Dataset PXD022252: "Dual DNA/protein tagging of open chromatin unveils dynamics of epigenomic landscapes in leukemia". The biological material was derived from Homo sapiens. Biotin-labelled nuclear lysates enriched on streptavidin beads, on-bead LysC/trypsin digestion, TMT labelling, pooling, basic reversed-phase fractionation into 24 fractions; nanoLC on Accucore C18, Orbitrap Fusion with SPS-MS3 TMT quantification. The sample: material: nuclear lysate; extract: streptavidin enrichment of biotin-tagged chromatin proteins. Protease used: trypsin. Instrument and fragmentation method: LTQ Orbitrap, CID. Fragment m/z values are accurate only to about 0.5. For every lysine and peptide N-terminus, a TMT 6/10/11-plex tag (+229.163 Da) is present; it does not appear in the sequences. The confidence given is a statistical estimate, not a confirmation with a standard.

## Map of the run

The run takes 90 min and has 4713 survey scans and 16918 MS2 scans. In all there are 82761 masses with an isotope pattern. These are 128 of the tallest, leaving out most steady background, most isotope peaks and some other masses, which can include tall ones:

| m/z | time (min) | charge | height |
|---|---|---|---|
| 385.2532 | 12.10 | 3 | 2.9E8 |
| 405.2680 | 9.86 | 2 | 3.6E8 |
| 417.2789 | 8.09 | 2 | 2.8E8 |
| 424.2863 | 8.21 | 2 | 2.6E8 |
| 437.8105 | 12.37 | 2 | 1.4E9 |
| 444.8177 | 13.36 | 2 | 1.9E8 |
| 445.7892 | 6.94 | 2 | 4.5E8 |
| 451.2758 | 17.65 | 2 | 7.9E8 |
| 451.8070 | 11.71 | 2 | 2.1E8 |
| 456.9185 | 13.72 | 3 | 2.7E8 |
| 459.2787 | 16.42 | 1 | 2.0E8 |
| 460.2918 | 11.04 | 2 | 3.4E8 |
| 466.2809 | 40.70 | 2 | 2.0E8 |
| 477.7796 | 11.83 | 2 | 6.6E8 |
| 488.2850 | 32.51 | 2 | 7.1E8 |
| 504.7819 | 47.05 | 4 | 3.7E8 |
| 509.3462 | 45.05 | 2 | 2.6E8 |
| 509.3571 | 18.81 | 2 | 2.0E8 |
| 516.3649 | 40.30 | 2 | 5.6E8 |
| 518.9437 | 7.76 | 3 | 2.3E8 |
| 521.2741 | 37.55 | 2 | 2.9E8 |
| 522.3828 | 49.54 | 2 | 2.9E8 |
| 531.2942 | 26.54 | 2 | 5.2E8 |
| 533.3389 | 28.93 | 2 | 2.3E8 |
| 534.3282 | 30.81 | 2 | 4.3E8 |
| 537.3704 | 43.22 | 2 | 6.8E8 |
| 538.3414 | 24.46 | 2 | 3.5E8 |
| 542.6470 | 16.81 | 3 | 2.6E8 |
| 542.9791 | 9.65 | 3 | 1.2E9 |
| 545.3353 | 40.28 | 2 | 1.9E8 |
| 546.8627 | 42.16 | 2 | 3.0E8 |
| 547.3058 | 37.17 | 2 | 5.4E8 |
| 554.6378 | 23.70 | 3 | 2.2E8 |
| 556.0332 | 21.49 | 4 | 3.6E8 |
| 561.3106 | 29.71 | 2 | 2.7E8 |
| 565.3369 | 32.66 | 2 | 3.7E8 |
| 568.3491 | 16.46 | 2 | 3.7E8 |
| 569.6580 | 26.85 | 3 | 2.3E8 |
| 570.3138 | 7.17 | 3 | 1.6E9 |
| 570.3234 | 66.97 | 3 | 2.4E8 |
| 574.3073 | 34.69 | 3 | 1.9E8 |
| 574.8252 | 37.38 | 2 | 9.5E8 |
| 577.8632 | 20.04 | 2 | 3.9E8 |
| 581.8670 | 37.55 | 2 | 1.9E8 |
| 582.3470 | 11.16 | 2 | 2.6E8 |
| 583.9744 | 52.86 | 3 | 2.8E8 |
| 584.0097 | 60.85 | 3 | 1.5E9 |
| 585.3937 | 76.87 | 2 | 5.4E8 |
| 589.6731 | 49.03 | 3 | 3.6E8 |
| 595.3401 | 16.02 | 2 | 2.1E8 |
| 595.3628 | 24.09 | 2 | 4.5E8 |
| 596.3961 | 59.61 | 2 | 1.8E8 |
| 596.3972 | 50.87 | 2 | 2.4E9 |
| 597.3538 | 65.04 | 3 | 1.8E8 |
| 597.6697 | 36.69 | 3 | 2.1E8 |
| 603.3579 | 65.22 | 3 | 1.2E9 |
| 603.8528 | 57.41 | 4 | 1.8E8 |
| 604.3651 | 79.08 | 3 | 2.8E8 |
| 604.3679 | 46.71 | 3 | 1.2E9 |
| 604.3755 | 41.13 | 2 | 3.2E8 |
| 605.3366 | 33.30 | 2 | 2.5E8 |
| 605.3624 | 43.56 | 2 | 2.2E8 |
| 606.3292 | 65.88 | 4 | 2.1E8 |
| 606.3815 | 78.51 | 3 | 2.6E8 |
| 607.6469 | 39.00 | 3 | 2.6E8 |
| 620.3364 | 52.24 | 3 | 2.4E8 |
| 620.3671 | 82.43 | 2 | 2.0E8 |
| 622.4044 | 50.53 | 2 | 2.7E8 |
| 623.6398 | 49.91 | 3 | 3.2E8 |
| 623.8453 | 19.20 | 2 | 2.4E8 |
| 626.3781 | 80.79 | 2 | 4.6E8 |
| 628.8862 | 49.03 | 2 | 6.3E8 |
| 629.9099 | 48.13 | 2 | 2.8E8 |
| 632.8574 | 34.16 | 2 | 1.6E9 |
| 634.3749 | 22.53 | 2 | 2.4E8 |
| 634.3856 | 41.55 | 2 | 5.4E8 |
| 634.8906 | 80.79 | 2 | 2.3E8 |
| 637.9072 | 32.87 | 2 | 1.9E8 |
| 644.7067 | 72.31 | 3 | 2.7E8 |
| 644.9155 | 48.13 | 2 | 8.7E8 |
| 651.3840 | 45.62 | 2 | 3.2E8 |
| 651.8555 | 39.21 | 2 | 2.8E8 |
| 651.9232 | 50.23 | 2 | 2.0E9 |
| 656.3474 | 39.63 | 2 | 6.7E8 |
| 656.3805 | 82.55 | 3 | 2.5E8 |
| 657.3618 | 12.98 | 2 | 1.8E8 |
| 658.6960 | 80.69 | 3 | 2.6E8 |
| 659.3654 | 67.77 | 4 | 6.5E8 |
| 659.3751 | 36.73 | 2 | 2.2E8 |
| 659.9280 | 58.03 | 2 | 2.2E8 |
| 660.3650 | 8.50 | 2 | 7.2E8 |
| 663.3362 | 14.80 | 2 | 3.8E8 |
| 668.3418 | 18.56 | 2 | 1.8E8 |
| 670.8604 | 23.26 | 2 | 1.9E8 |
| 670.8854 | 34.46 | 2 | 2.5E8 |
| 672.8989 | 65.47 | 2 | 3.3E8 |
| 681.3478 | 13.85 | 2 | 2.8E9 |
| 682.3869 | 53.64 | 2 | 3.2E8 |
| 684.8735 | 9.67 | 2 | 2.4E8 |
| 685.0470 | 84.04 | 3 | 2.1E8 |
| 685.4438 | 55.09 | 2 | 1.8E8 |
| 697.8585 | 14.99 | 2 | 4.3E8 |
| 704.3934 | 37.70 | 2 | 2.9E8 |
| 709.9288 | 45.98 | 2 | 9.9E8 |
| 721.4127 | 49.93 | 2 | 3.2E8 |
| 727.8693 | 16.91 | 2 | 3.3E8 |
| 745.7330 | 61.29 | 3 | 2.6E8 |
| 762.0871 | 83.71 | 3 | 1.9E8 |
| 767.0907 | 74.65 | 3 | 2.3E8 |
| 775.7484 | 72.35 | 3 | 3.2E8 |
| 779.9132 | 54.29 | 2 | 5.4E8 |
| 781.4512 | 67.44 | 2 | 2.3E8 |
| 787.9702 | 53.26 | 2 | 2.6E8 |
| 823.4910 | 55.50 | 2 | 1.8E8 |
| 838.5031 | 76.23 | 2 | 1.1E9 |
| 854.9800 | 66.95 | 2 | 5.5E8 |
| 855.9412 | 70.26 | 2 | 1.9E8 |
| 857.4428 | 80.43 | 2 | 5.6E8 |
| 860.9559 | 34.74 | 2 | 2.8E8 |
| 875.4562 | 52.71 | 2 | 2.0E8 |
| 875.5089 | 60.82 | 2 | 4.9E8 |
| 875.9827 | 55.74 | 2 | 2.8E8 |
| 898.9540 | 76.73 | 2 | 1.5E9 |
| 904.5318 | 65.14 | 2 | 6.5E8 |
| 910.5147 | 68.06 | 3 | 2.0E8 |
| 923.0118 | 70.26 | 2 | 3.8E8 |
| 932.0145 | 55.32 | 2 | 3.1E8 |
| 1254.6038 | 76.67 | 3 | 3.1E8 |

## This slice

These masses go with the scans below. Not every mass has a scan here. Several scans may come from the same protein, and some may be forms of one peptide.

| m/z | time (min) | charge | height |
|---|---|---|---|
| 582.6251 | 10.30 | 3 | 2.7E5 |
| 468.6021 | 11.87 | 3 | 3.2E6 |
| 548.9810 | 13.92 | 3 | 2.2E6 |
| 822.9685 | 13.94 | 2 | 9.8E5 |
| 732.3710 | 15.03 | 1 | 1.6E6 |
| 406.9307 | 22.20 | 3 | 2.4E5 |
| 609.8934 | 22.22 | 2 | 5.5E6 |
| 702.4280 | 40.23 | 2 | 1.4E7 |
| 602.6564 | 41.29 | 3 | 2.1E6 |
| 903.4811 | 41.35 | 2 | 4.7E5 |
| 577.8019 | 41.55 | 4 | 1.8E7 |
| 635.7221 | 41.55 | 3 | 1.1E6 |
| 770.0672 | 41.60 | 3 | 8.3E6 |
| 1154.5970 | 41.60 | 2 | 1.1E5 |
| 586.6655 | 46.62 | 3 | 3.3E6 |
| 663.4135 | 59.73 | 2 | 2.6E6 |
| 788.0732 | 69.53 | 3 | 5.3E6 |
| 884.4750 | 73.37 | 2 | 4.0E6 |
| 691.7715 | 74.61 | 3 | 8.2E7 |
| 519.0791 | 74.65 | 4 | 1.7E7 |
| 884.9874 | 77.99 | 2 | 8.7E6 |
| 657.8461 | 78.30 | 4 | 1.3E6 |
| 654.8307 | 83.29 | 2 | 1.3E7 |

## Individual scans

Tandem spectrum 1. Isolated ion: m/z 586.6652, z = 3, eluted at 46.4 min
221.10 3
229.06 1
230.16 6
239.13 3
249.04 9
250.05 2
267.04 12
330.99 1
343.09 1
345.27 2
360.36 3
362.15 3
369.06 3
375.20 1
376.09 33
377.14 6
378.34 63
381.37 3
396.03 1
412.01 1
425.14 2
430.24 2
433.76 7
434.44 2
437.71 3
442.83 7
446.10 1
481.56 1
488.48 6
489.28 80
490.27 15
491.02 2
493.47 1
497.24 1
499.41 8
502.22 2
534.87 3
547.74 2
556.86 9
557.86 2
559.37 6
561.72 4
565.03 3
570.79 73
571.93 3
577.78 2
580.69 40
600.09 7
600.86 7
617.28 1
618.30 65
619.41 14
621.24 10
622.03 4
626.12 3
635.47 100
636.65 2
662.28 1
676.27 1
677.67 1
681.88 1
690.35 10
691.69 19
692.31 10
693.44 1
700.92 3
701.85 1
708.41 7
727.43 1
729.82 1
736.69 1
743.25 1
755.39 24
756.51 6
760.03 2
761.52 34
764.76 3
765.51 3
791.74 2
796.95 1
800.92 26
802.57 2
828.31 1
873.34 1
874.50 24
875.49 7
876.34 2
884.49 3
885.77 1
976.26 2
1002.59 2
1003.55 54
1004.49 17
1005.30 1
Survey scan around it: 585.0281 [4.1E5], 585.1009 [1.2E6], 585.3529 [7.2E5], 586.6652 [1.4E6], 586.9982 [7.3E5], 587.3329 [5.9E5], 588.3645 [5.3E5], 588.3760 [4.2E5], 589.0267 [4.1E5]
Peak identities:
* 376.09 = y1
* 377.14 = y1 isotope
* 378.34 = y4++
* 430.24 = b2
* 442.83 = y5++
* 489.28 = y2
* 490.27 = y2 isotope
* 499.41 = y6++
* 502.22 = b7++
* 534.87 = y7++
* 559.37 = b3
* 570.79 = b8++
* 580.69 = precursor-H2O+++
* 618.30 = y3
* 619.41 = y3 isotope
* 635.47 = b9++
* 690.35 = b4
* 691.69 = b10++
* 708.41 = y10++
* 755.39 = y4
* 756.51 = y4 isotope
* 874.50 = b6
* 875.49 = b6 isotope
* 884.49 = y5
* 1003.55 = b7
* 1004.49 = b7 isotope
Best candidate: ISEMALEHELK
Chance of being right: 0.99
Next best: none found
From: Dedicator of cytokinesis protein 8 (DOCK8, Q8NF50)

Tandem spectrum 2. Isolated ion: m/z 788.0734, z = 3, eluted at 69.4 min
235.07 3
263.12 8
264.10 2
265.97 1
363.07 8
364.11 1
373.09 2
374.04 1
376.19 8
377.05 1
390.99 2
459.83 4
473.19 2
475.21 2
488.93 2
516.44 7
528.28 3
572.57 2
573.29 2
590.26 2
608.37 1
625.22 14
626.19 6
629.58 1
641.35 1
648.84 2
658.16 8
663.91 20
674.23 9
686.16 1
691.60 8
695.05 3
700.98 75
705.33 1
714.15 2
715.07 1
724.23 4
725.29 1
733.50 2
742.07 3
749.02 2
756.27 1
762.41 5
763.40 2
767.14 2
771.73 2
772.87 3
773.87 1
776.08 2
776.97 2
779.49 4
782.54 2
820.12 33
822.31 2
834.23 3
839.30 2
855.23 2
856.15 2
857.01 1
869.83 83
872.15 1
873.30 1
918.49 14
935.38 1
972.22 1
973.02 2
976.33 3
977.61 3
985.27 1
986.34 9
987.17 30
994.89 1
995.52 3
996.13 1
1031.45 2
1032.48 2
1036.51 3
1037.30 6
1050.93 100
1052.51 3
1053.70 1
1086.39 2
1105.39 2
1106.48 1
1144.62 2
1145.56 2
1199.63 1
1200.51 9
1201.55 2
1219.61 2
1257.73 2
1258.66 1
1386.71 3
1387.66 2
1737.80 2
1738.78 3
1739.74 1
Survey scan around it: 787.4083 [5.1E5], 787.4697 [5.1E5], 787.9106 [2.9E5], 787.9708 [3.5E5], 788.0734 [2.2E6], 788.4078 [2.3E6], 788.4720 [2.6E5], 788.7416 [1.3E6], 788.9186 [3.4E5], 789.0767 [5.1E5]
Peak identities:
* 263.12 = y2
* 373.09 = y3-H2O
* 528.28 = y4
* 625.22 = y5
* 626.19 = y5 isotope
* 658.16 = b15+++
* 700.98 = b16+++
* 724.23 = y6
* 725.29 = y6 isotope
* 762.41 = b11++
* 772.87 = y13++
* 820.12 = b12++
* 869.83 = b13++
* 976.33 = y8
* 977.61 = b15-H2O++
* 986.34 = b15++
* 1031.45 = b7
* 1032.48 = b7 isotope
* 1050.93 = b16++
* 1200.51 = y10-H2O
* 1201.55 = y10-H2O isotope
* 1386.71 = b10
* 1387.66 = b10 isotope
Best candidate: ETETEVLLLEHDVPHQPF
Chance of being right: 0.99
Next best: none found
From: Exosome complex exonuclease RRP44 (DIS3, Q9Y2L1)

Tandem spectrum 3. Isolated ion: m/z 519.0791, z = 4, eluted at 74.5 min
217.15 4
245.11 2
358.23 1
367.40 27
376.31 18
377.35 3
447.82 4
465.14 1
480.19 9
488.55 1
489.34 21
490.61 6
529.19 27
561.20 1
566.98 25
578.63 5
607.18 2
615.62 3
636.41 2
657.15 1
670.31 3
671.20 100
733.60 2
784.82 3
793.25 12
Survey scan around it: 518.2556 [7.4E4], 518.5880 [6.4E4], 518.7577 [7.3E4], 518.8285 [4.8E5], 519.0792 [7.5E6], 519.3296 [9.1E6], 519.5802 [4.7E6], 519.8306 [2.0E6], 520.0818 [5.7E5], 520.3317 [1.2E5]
Peak identities:
* 367.40 = y4++
* 376.31 = y1
* 377.35 = y1 isotope
* 489.34 = y2
* 529.19 = b8++
* 578.63 = b9++
* 636.41 = y3
* 671.20 = b11++
* 733.60 = y4
* 793.25 = b13++
Best candidate: VPLALHPVVGQPFLK
Chance of being right: 0.99
Next best: none found
From: Cyclin-dependent kinase 12 (CDK12, Q9NYV4)

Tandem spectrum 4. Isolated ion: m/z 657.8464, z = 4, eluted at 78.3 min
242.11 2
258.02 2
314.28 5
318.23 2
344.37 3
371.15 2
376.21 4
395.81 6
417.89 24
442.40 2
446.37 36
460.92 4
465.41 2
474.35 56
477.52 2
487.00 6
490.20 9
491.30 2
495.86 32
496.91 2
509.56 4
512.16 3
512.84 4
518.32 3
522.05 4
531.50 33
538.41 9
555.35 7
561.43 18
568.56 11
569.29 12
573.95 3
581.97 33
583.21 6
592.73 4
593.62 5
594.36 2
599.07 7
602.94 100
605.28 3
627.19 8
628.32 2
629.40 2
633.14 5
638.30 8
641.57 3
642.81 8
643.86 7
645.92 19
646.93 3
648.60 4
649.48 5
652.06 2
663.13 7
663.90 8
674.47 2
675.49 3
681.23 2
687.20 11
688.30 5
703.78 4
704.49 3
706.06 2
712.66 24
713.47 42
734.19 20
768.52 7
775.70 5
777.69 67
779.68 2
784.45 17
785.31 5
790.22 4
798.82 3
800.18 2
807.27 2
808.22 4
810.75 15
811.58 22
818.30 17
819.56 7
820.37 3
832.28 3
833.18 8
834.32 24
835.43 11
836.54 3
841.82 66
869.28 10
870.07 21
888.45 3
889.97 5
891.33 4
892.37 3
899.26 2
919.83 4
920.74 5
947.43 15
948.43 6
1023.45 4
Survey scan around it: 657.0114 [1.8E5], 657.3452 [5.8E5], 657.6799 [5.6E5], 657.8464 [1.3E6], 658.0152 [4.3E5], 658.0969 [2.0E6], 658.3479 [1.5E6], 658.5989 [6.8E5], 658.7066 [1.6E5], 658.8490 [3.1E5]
Peak identities:
* 417.89 = b6++
* 446.37 = y5++
* 474.35 = b7++
* 490.20 = y2
* 491.30 = y2 isotope
* 495.86 = y6++
* 531.50 = y7++
* 538.41 = b8++
* 561.43 = y12+++
* 581.97 = y8++
* 602.94 = b9++
* 687.20 = b5
* 688.30 = b5 isotope
* 712.66 = y10++
* 734.19 = b11++
* 777.69 = y11++
* 784.45 = b12++
* 810.75 = b13-H2O++
* 834.32 = b6
* 835.43 = b6 isotope
* 841.82 = y12++
* 869.28 = b14++
* 891.33 = y5
* 892.37 = y5 isotope
* 947.43 = b7
* 948.43 = b7 isotope
Best candidate: SSGPEFLQEVYTAVTYHNK
Chance of being right: 0.99
Next best: none found
From: Dedicator of cytokinesis protein 8 (DOCK8, Q8NF50)

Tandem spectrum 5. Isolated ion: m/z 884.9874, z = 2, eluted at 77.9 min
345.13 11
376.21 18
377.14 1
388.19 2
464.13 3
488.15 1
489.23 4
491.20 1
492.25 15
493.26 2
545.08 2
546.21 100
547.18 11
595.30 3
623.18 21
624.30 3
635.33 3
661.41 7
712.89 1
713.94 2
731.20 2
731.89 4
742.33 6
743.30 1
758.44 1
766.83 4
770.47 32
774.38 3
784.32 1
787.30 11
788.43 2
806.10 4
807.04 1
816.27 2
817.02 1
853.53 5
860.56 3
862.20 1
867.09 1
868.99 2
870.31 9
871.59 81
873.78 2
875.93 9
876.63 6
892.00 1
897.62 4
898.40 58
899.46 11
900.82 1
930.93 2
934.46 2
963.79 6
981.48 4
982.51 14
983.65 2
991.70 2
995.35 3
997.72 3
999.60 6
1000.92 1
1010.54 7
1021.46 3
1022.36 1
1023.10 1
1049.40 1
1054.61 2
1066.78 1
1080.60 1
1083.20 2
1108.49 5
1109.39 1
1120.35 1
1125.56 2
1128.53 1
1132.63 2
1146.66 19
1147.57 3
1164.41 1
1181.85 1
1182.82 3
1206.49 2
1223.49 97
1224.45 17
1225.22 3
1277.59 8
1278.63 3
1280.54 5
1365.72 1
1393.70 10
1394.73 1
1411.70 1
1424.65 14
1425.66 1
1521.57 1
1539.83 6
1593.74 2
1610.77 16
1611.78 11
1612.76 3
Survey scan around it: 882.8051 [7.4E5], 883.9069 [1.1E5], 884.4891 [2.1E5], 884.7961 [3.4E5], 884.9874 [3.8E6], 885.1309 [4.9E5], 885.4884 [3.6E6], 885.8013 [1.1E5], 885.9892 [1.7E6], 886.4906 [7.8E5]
Peak identities:
* 345.13 = b1
* 376.21 = y1
* 377.14 = y1 isotope
* 464.13 = a2
* 489.23 = y2
* 492.25 = b2
* 493.26 = b2 isotope
* 546.21 = y3
* 547.18 = y3 isotope
* 595.30 = a3
* 623.18 = b3
* 624.30 = b3 isotope
* 661.41 = y4
* 742.33 = a4
* 770.47 = b4
* 774.38 = y5
* 853.53 = y6-H2O
* 870.31 = a5
* 871.59 = y6
* 875.93 = precursor-H2O++
* 898.40 = b5
* 899.46 = b5 isotope
* 981.48 = y7-H2O
* 982.51 = y7-NH3
* 983.65 = y7-NH3 isotope
* 995.35 = b6
* 999.60 = y7
* 1108.49 = b7
* 1109.39 = b7 isotope
* 1146.66 = y8
* 1147.57 = y8 isotope
* 1206.49 = b8-NH3
* 1223.49 = b8
* 1224.45 = b8 isotope
* 1277.59 = y9
* 1278.63 = y9 isotope
* 1280.54 = b9
* 1393.70 = b10
* 1394.73 = b10 isotope
* 1424.65 = y10
* 1425.66 = y10 isotope
Best candidate: DFMFQPLDGLK
Chance of being right: 0.99
Next best: none found
From: Disks large-associated protein 5 (DLGAP5, Q15398)

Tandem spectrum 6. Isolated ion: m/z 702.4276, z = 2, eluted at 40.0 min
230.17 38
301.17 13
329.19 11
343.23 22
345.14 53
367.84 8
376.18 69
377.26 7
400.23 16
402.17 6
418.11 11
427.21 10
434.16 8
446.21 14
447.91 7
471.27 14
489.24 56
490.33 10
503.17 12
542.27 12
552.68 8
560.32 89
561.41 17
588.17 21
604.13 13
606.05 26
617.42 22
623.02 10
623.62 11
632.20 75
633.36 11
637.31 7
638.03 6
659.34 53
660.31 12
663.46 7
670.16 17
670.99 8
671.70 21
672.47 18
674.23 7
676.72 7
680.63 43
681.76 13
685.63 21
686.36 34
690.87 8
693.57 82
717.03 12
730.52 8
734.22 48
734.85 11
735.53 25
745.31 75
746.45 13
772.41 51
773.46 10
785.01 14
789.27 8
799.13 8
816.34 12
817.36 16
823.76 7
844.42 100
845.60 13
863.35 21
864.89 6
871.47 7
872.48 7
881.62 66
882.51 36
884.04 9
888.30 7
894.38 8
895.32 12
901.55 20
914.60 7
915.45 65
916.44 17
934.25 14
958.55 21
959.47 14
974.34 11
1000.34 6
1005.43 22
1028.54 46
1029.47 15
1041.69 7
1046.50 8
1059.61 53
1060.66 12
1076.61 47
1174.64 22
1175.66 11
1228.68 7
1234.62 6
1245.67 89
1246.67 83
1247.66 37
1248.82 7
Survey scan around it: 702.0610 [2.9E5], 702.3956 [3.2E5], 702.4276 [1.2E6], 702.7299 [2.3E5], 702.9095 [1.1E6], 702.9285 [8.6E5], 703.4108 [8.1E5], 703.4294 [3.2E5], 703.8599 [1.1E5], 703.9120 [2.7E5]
Peak identities:
* 345.14 = b1
* 376.18 = y1
* 377.26 = y1 isotope
* 418.11 = a2
* 446.21 = b2
* 471.27 = y2-H2O
* 489.24 = y2
* 490.33 = y2 isotope
* 503.17 = b3
* 542.27 = y3-H2O
* 560.32 = y3
* 561.41 = y3 isotope
* 632.20 = b4
* 633.36 = b4 isotope
* 659.34 = y4
* 660.31 = y4 isotope
* 693.57 = precursor-H2O++
* 745.31 = b5
* 746.45 = b5 isotope
* 772.41 = y5
* 773.46 = y5 isotope
* 844.42 = b6
* 845.60 = b6 isotope
* 901.55 = y6
* 915.45 = b7
* 916.44 = b7 isotope
* 958.55 = y7
* 959.47 = y7 isotope
* 1028.54 = b8
* 1029.47 = b8 isotope
* 1041.69 = y8-H2O
* 1059.61 = y8
* 1060.66 = y8 isotope
Best candidate: DTGELVALK
Chance of being right: 0.99
Next best: none found
From: Cyclin-dependent kinase 12 (CDK12, Q9NYV4)

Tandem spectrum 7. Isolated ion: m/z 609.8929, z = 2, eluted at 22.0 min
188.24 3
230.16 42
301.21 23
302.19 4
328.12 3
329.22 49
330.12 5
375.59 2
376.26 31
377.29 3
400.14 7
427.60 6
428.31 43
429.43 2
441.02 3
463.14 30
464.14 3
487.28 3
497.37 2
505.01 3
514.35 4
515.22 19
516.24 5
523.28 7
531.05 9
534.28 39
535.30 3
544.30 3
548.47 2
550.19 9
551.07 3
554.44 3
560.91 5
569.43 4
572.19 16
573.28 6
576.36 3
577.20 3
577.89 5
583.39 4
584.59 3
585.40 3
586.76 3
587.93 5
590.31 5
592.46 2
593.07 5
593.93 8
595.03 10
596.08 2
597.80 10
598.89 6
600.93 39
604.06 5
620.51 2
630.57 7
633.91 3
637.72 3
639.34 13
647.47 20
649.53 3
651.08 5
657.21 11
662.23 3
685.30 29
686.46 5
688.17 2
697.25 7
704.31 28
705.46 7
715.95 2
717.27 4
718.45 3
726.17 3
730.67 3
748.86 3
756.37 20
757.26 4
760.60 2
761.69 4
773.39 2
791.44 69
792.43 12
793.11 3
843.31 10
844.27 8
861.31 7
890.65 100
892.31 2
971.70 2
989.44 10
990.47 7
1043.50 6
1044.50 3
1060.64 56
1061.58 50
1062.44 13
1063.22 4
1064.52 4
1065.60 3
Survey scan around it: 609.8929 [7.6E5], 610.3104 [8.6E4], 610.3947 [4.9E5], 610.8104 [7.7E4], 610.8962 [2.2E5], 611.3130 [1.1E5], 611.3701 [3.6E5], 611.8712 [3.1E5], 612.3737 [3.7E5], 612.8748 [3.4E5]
Peak identities:
* 301.21 = a1
* 329.22 = b1
* 376.26 = y1
* 377.29 = y1 isotope
* 400.14 = a2
* 428.31 = b2
* 429.43 = b2 isotope
* 463.14 = y2
* 464.14 = y2 isotope
* 487.28 = a3
* 497.37 = b3-H2O
* 515.22 = b3
* 534.28 = y3
* 535.30 = y3 isotope
* 572.19 = b4
* 573.28 = b4 isotope
* 600.93 = precursor-H2O++
* 647.47 = y4
* 685.30 = b5
* 704.31 = y5
* 705.46 = y5 isotope
* 756.37 = b6
* 757.26 = b6 isotope
* 773.39 = y6-H2O
* 791.44 = y6
* 792.43 = y6 isotope
* 843.31 = b7
* 890.65 = y7
Best candidate: VVSGIASK
Chance of being right: 0.99
Next best: none found
From: Disks large-associated protein 5 (DLGAP5, Q15398)

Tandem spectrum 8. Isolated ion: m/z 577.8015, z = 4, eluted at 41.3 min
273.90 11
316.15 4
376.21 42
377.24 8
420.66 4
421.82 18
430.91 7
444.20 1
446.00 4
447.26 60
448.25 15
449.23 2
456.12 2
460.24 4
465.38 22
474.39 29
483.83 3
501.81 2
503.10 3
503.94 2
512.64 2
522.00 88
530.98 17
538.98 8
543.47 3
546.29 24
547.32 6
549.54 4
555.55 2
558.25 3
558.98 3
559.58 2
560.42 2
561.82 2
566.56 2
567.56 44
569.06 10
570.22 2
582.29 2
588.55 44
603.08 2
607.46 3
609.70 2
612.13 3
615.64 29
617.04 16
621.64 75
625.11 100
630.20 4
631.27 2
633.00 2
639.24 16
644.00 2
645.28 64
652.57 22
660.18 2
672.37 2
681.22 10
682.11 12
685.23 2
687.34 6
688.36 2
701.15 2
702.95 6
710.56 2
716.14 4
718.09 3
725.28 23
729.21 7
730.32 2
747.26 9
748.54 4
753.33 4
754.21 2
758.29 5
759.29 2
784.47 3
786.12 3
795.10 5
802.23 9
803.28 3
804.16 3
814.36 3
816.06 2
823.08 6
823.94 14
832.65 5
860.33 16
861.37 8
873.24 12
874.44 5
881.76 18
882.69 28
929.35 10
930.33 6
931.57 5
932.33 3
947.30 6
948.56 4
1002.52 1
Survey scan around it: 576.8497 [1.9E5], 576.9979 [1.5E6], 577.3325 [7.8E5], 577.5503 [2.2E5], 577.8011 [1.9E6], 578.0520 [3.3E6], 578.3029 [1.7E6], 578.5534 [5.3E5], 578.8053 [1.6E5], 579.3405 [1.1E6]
Peak identities:
* 273.90 = y3++
* 376.21 = y1
* 377.24 = y1 isotope
* 447.26 = y2
* 448.25 = y2 isotope
* 460.24 = a2
* 474.39 = b7++
* 538.98 = y9++
* 546.29 = y3
* 547.32 = y3 isotope
* 567.56 = y10++
* 588.55 = b9++
* 617.04 = b10++
* 625.11 = y11++
* 645.28 = y4
* 652.57 = b11++
* 681.22 = y12++
* 725.28 = y13++
* 729.21 = b5-H2O
* 730.32 = b5-H2O isotope
* 747.26 = b5
* 860.33 = b6
* 861.37 = b6 isotope
* 881.76 = b16++
* 929.35 = b7-H2O
* 930.33 = b7-H2O isotope
* 947.30 = b7
Best candidate: EEDGSLSLDGADSTGVVAK
Chance of being right: 0.99
Next best: none found
From: Transcription intermediary factor 1-beta (TRIM28, Q13263)

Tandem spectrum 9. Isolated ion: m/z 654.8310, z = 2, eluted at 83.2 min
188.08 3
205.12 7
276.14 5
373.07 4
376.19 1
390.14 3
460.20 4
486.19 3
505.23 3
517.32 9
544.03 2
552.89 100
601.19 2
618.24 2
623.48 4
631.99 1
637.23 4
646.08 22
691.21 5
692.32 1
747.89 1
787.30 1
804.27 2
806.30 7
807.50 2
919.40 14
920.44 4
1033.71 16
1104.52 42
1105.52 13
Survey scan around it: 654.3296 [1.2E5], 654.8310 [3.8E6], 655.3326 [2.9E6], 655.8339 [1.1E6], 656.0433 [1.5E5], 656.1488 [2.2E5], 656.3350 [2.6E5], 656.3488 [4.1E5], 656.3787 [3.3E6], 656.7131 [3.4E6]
Peak identities:
* 188.08 = y1-NH3
* 205.12 = y1
* 276.14 = y2
* 373.07 = y3-NH3
* 390.14 = y3
* 486.19 = y4-NH3
* 505.23 = b2
* 601.19 = y5-NH3
* 618.24 = y5
* 646.08 = precursor-H2O++
* 691.21 = b3
* 692.32 = b3 isotope
* 787.30 = y6-NH3
* 806.30 = b4
* 807.50 = b4 isotope
* 919.40 = b5
* 920.44 = b5 isotope
* 1104.52 = b7
* 1105.52 = b7 isotope
Best candidate: FQWDLNAW
Chance of being right: 0.99
Next best: none found
From: Transcription intermediary factor 1-beta (TRIM28, Q13263)

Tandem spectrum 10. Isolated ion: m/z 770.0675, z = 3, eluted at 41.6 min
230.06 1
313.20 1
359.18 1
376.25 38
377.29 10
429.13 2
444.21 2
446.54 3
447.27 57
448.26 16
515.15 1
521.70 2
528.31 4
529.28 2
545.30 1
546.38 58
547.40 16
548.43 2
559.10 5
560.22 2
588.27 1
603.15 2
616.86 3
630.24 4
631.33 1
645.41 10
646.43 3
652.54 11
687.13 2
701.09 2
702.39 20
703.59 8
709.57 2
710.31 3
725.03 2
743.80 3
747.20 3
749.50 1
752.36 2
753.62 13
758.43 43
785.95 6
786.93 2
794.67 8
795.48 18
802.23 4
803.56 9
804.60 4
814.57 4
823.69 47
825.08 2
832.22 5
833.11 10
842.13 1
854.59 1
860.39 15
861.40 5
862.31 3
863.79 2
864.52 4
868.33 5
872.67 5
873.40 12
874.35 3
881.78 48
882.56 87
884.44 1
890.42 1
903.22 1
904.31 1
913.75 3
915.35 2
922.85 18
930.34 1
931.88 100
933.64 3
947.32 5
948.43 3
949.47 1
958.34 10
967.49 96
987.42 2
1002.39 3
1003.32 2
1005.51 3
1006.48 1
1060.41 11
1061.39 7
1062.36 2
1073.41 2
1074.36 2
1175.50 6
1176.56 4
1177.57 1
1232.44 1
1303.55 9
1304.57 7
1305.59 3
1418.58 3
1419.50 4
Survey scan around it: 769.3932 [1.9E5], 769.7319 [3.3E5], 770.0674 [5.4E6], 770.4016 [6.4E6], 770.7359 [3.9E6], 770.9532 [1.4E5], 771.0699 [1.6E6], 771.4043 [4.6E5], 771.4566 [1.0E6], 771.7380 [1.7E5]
The same neutral mass as scan 8, at another charge and at about the same time. The peaks in common include scan 8's b6, b7, b11++, b16++, y1, y2, y3 and y4.
Peak identities:
* 376.25 = y1
* 377.29 = y1 isotope
* 447.27 = y2
* 448.26 = y2 isotope
* 528.31 = y3-H2O
* 529.28 = y3-H2O isotope
* 546.38 = y3
* 547.40 = y3 isotope
* 645.41 = y4
* 646.43 = y4 isotope
* 652.54 = b11++
* 702.39 = y5
* 747.20 = b5
* 753.62 = b13++
* 803.56 = y6
* 804.60 = y6 isotope
* 825.08 = y15++
* 860.39 = b6
* 861.40 = b6 isotope
* 881.78 = b16++
* 922.85 = b17-H2O++ or b17-NH3++
* 931.88 = b17++
* 947.32 = b7
* 948.43 = b7 isotope
* 958.34 = b18-H2O++ or b18-NH3++
* 1005.51 = y8
* 1006.48 = y8 isotope
* 1060.41 = b8
* 1061.39 = b8 isotope
* 1175.50 = b9
* 1176.56 = b9 isotope
* 1303.55 = b11
* 1304.57 = b11 isotope
* 1418.58 = b12
Best candidate: EEDGSLSLDGADSTGVVAK
Chance of being right: 0.99
Next best: none found
From: Transcription intermediary factor 1-beta (TRIM28, Q13263)

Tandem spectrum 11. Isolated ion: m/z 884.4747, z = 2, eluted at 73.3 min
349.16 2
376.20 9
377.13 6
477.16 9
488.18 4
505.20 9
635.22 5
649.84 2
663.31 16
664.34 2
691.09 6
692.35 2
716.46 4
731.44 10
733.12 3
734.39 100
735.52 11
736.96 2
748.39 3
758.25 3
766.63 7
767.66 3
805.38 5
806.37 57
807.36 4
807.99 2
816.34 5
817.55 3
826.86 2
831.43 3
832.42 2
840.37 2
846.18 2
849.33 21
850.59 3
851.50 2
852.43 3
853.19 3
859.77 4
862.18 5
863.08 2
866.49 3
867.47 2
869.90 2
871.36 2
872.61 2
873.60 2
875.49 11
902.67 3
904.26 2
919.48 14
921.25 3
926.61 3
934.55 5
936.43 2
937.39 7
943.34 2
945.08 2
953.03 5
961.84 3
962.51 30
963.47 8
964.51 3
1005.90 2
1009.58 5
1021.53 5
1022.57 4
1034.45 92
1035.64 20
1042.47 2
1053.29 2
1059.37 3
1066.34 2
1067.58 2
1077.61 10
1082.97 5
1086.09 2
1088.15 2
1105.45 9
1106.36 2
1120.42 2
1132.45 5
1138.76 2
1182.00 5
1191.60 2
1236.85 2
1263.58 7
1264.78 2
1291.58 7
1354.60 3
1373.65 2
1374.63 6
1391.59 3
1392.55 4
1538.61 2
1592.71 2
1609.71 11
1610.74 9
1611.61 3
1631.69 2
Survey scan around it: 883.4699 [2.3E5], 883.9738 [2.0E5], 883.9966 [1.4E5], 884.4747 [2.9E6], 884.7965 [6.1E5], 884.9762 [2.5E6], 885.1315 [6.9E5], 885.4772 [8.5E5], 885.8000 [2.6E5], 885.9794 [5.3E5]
Compared with scan 9, this peptide measures about 459.29 Da heavier. The peaks in common include that scan's b2, b4 and b5. Moved by the same mass: that scan's y3 to 849.33 (y5 here), y5 to 1077.61 (y7 here).
Peak identities:
* 349.16 = a1
* 376.20 = y1
* 377.13 = b1
* 477.16 = y2 or a2
* 488.18 = b2-NH3
* 505.20 = b2
* 663.31 = y3 or a3
* 734.39 = y4
* 735.52 = y4 isotope
* 806.37 = b4
* 807.36 = b4 isotope
* 831.43 = y5-H2O
* 849.33 = y5
* 875.49 = precursor-H2O++
* 919.48 = b5
* 962.51 = y6
* 963.47 = y6 isotope
* 1034.45 = b6
* 1035.64 = b6 isotope
* 1077.61 = y7
* 1105.45 = b7
* 1106.36 = b7 isotope
* 1291.58 = b8
* 1373.65 = y9-H2O
* 1391.59 = y9
* 1392.55 = b9
Best candidate: FQWDLN(deam)AWTK
Chance of being right: 0.99
Next best: none found
From: Transcription intermediary factor 1-beta (TRIM28, Q13263)

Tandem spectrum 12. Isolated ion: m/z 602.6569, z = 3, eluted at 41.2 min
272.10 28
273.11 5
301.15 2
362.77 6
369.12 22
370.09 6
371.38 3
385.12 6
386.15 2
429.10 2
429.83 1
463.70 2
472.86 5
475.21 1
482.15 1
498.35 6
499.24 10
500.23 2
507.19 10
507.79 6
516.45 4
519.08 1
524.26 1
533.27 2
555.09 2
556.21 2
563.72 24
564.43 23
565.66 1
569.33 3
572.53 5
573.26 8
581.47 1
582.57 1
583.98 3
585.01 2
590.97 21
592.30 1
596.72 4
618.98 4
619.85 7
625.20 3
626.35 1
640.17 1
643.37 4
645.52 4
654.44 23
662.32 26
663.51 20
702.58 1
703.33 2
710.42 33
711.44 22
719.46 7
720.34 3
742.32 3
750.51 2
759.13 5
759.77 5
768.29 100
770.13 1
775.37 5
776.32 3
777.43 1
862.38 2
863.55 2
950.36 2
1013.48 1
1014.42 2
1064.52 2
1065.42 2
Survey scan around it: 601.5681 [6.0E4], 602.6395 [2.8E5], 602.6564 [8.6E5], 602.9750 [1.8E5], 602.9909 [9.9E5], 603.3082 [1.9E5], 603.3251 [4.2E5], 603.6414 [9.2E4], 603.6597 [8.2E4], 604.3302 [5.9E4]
Peak identities:
* 272.10 = y2
* 385.12 = y3
* 386.15 = y3 isotope
* 472.86 = b8++
* 499.24 = y4
* 500.23 = y4 isotope
* 507.19 = b9-H2O++
* 516.45 = b9++
* 556.21 = b4
* 563.72 = b10-H2O++
* 596.72 = precursor-H2O+++
* 625.20 = b5-H2O
* 626.35 = b5-H2O isotope
* 643.37 = b5
* 654.44 = b11++
* 662.32 = y5
* 742.32 = b6
* 768.29 = b13++
* 775.37 = y6
* 862.38 = y7
* 1064.52 = y9
* 1065.42 = y9 isotope
Best candidate: APSASVDSSLYNLPR
Chance of being right: 0.99
Next best: none found
From: GRB2-associated-binding protein 1 (GAB1, Q13480)

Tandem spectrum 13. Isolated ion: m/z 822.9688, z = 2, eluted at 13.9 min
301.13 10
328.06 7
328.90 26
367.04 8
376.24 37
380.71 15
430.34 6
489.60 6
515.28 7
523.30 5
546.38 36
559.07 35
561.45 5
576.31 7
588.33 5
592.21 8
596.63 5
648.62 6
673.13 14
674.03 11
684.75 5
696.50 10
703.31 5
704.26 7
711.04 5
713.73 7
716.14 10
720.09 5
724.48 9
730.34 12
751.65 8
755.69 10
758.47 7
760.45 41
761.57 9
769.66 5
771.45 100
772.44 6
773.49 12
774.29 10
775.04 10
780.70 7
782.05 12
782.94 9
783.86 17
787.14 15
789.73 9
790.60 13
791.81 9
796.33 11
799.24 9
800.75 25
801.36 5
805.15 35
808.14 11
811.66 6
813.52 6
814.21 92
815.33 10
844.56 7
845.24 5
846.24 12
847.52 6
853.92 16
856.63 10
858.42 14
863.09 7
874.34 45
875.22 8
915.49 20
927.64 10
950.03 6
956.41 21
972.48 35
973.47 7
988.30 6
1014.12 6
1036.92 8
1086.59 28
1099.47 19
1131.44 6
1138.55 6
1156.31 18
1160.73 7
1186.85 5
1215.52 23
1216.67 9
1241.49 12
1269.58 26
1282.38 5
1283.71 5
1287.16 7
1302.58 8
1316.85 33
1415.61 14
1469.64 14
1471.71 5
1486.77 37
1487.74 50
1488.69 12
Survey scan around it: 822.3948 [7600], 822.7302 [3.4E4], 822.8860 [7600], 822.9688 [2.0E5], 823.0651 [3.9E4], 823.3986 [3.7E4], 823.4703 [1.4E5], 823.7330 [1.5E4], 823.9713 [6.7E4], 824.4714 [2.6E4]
Peak identities:
* 301.13 = a1
* 376.24 = y1
* 430.34 = b2
* 546.38 = y3
* 559.07 = b3
* 673.13 = b4
* 730.34 = b5
* 771.45 = y5
* 772.44 = y5 isotope
* 787.14 = b6
* 814.21 = precursor-H2O++
* 858.42 = y6
* 874.34 = b7
* 875.22 = b7 isotope
* 915.49 = y7
* 972.48 = y8
* 973.47 = y8 isotope
* 1086.59 = y9
* 1099.47 = b9
* 1138.55 = b10-H2O
* 1156.31 = b10
* 1215.52 = y10
* 1216.67 = y10 isotope
* 1269.58 = b11
* 1316.85 = y11
Best candidate: VTENGGSPQGIK
Chance of being right: 0.99
Next best: none found
From: Ras-responsive element-binding protein 1 (RREB1, Q92766)

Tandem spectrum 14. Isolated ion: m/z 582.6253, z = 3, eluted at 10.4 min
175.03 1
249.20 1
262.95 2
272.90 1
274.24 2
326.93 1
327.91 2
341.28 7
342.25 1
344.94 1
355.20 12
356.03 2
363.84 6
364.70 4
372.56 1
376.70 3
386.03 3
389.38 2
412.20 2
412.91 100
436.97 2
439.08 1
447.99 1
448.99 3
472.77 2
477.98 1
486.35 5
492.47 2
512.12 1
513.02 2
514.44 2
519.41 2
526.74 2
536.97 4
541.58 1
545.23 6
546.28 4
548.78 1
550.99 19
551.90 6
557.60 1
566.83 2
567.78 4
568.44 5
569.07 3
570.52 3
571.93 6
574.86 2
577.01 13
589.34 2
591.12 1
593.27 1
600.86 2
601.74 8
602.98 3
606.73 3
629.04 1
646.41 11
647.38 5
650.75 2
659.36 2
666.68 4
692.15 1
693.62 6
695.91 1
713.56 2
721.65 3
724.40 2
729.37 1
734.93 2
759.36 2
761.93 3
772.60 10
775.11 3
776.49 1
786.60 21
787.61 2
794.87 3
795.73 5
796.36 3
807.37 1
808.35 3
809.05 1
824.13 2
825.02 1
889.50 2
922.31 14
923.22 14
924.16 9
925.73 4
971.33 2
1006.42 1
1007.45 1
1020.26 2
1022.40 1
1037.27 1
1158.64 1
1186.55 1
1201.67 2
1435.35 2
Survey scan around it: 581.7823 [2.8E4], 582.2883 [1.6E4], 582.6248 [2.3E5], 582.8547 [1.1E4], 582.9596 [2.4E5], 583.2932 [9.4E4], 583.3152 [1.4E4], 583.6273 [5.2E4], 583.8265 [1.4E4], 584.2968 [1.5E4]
Peak identities:
* 355.20 = b4++
* 412.91 = b5++
* 486.35 = b6++
* 545.23 = y5
* 550.99 = b7++
* 577.01 = precursor-H2O+++
* 601.74 = b8++
* 646.41 = y6
* 647.38 = y6 isotope
* 693.62 = b10++
* 786.60 = b12++
* 922.31 = y8
Best candidate: RPPEDFETPSGER
Chance of being right: 0.99
Next best: none found
From: General transcription factor 3C polypeptide 2 (GTF3C2, Q8WUA4)

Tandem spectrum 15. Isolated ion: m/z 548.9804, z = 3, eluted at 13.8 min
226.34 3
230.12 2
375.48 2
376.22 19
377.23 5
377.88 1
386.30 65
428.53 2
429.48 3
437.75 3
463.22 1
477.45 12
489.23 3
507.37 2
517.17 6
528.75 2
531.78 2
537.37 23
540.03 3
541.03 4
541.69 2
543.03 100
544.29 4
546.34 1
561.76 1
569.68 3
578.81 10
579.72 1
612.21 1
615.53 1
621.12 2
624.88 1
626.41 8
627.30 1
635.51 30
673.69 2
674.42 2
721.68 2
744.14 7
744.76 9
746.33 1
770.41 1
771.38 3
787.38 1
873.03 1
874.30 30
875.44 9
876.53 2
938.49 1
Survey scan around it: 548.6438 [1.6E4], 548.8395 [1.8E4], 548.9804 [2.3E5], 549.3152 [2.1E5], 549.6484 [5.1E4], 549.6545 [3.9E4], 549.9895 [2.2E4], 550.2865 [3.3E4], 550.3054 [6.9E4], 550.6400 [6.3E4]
The same neutral mass as scan 13, at another charge and at about the same time. The peaks in common include that scan's b7, y1 and y5.
Peak identities:
* 376.22 = y1
* 377.23 = y1 isotope
* 386.30 = y5++
* 437.75 = b7++
* 489.23 = y2
* 543.03 = precursor-H2O+++
* 569.68 = b10-H2O++
* 578.81 = b10++
* 626.41 = b11-H2O++
* 635.51 = b11++
* 771.38 = y5
* 874.30 = b7
* 875.44 = b7 isotope
Best candidate: VTENGGSPQGIK
Chance of being right: 0.99
Next best: none found
From: Ras-responsive element-binding protein 1 (RREB1, Q92766)

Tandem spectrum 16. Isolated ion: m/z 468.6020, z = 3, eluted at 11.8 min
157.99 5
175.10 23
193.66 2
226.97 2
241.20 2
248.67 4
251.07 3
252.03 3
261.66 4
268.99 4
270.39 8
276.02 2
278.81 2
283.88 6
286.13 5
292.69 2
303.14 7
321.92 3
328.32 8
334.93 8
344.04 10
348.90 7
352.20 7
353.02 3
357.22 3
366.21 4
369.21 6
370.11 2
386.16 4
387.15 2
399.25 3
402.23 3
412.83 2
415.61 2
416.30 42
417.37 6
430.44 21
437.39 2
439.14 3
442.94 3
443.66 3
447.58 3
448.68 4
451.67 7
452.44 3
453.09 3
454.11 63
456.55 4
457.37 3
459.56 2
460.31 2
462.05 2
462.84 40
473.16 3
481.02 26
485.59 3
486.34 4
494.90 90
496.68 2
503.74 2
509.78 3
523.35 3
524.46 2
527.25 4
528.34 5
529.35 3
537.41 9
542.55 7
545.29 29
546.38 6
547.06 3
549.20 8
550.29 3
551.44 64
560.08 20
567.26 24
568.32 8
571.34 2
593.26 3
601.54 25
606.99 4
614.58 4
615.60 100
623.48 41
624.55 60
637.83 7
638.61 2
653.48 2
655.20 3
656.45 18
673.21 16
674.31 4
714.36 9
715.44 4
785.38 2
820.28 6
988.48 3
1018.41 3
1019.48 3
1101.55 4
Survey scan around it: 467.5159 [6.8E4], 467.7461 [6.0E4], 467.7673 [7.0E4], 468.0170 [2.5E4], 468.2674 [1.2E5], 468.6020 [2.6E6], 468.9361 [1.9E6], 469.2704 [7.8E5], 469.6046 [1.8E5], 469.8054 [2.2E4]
Peak identities:
* 175.10 = y1
* 303.14 = y2
* 386.16 = b1
* 416.30 = y3
* 417.37 = y3 isotope
* 430.44 = b5++
* 462.84 = precursor-H2O+++
* 494.90 = b6++
* 545.29 = y4
* 546.38 = y4 isotope
* 551.44 = b7++
* 567.26 = b3-NH3
* 568.32 = b3-NH3 isotope
* 615.60 = b8++
* 656.45 = y5-NH3
* 673.21 = y5
* 674.31 = y5 isotope
* 714.36 = b4-NH3
* 715.44 = b4-NH3 isotope
* 988.48 = b6
* 1101.55 = b7
Best candidate: RPTFQELQR
Chance of being right: 0.99
Next best: none found
From: tRNA endonuclease ANKZF1 (ANKZF1, Q9H8Y5)

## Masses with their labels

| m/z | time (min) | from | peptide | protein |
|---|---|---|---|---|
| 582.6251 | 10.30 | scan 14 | RPPEDFETPSGER | GTF3C2 |
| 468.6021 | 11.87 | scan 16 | RPTFQELQR | ANKZF1 |
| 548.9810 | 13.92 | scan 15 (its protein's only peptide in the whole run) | VTENGGSPQGIK | RREB1 (rests on one peptide) |
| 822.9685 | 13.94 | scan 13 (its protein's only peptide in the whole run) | VTENGGSPQGIK | RREB1 (rests on one peptide) |
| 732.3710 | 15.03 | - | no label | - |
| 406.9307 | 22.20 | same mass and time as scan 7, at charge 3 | VVSGIASK | DLGAP5 |
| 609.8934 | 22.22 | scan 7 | VVSGIASK | DLGAP5 |
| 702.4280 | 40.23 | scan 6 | DTGELVALK | CDK12 |
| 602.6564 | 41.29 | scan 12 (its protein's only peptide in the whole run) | APSASVDSSLYNLPR | GAB1 (rests on one peptide) |
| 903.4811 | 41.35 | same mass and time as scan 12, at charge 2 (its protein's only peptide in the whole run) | APSASVDSSLYNLPR | GAB1 (rests on one peptide) |
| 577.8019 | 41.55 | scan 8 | EEDGSLSLDGADSTGVVAK | TRIM28 |
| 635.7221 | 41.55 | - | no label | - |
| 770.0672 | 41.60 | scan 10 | EEDGSLSLDGADSTGVVAK | TRIM28 |
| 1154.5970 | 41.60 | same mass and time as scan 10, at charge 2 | EEDGSLSLDGADSTGVVAK | TRIM28 |
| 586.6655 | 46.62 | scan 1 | ISEMALEHELK | DOCK8 |
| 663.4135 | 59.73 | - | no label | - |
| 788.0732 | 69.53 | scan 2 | ETETEVLLLEHDVPHQPF | DIS3 |
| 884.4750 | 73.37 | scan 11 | FQWDLN(deam)AWTK | TRIM28 |
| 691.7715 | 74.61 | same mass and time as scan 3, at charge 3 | VPLALHPVVGQPFLK | CDK12 |
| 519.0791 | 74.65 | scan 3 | VPLALHPVVGQPFLK | CDK12 |
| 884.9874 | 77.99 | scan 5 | DFMFQPLDGLK | DLGAP5 |
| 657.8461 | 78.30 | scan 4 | SSGPEFLQEVYTAVTYHNK | DOCK8 |
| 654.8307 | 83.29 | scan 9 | FQWDLNAW | TRIM28 |

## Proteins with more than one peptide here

- Scans 1 and 4: 2 peptides of Dedicator of cytokinesis protein 8 (DOCK8, Q8NF50). These scans cover residues 605-623 and 764-774 of its 2099 residues.
- Scans 3 and 6: 2 peptides of Cyclin-dependent kinase 12 (CDK12, Q9NYV4). These scans cover residues 748-756 and 1408-1422 of its 1490 residues.
- Scans 5 and 7: 2 peptides of Disks large-associated protein 5 (DLGAP5, Q15398). These scans cover residues 311-321 and 554-561 of its 846 residues.
- Scans 8, 9, 10 and 11: 3 peptides of Transcription intermediary factor 1-beta (TRIM28, Q13263). These scans cover residues 391-400 and 677-695 of its 835 residues.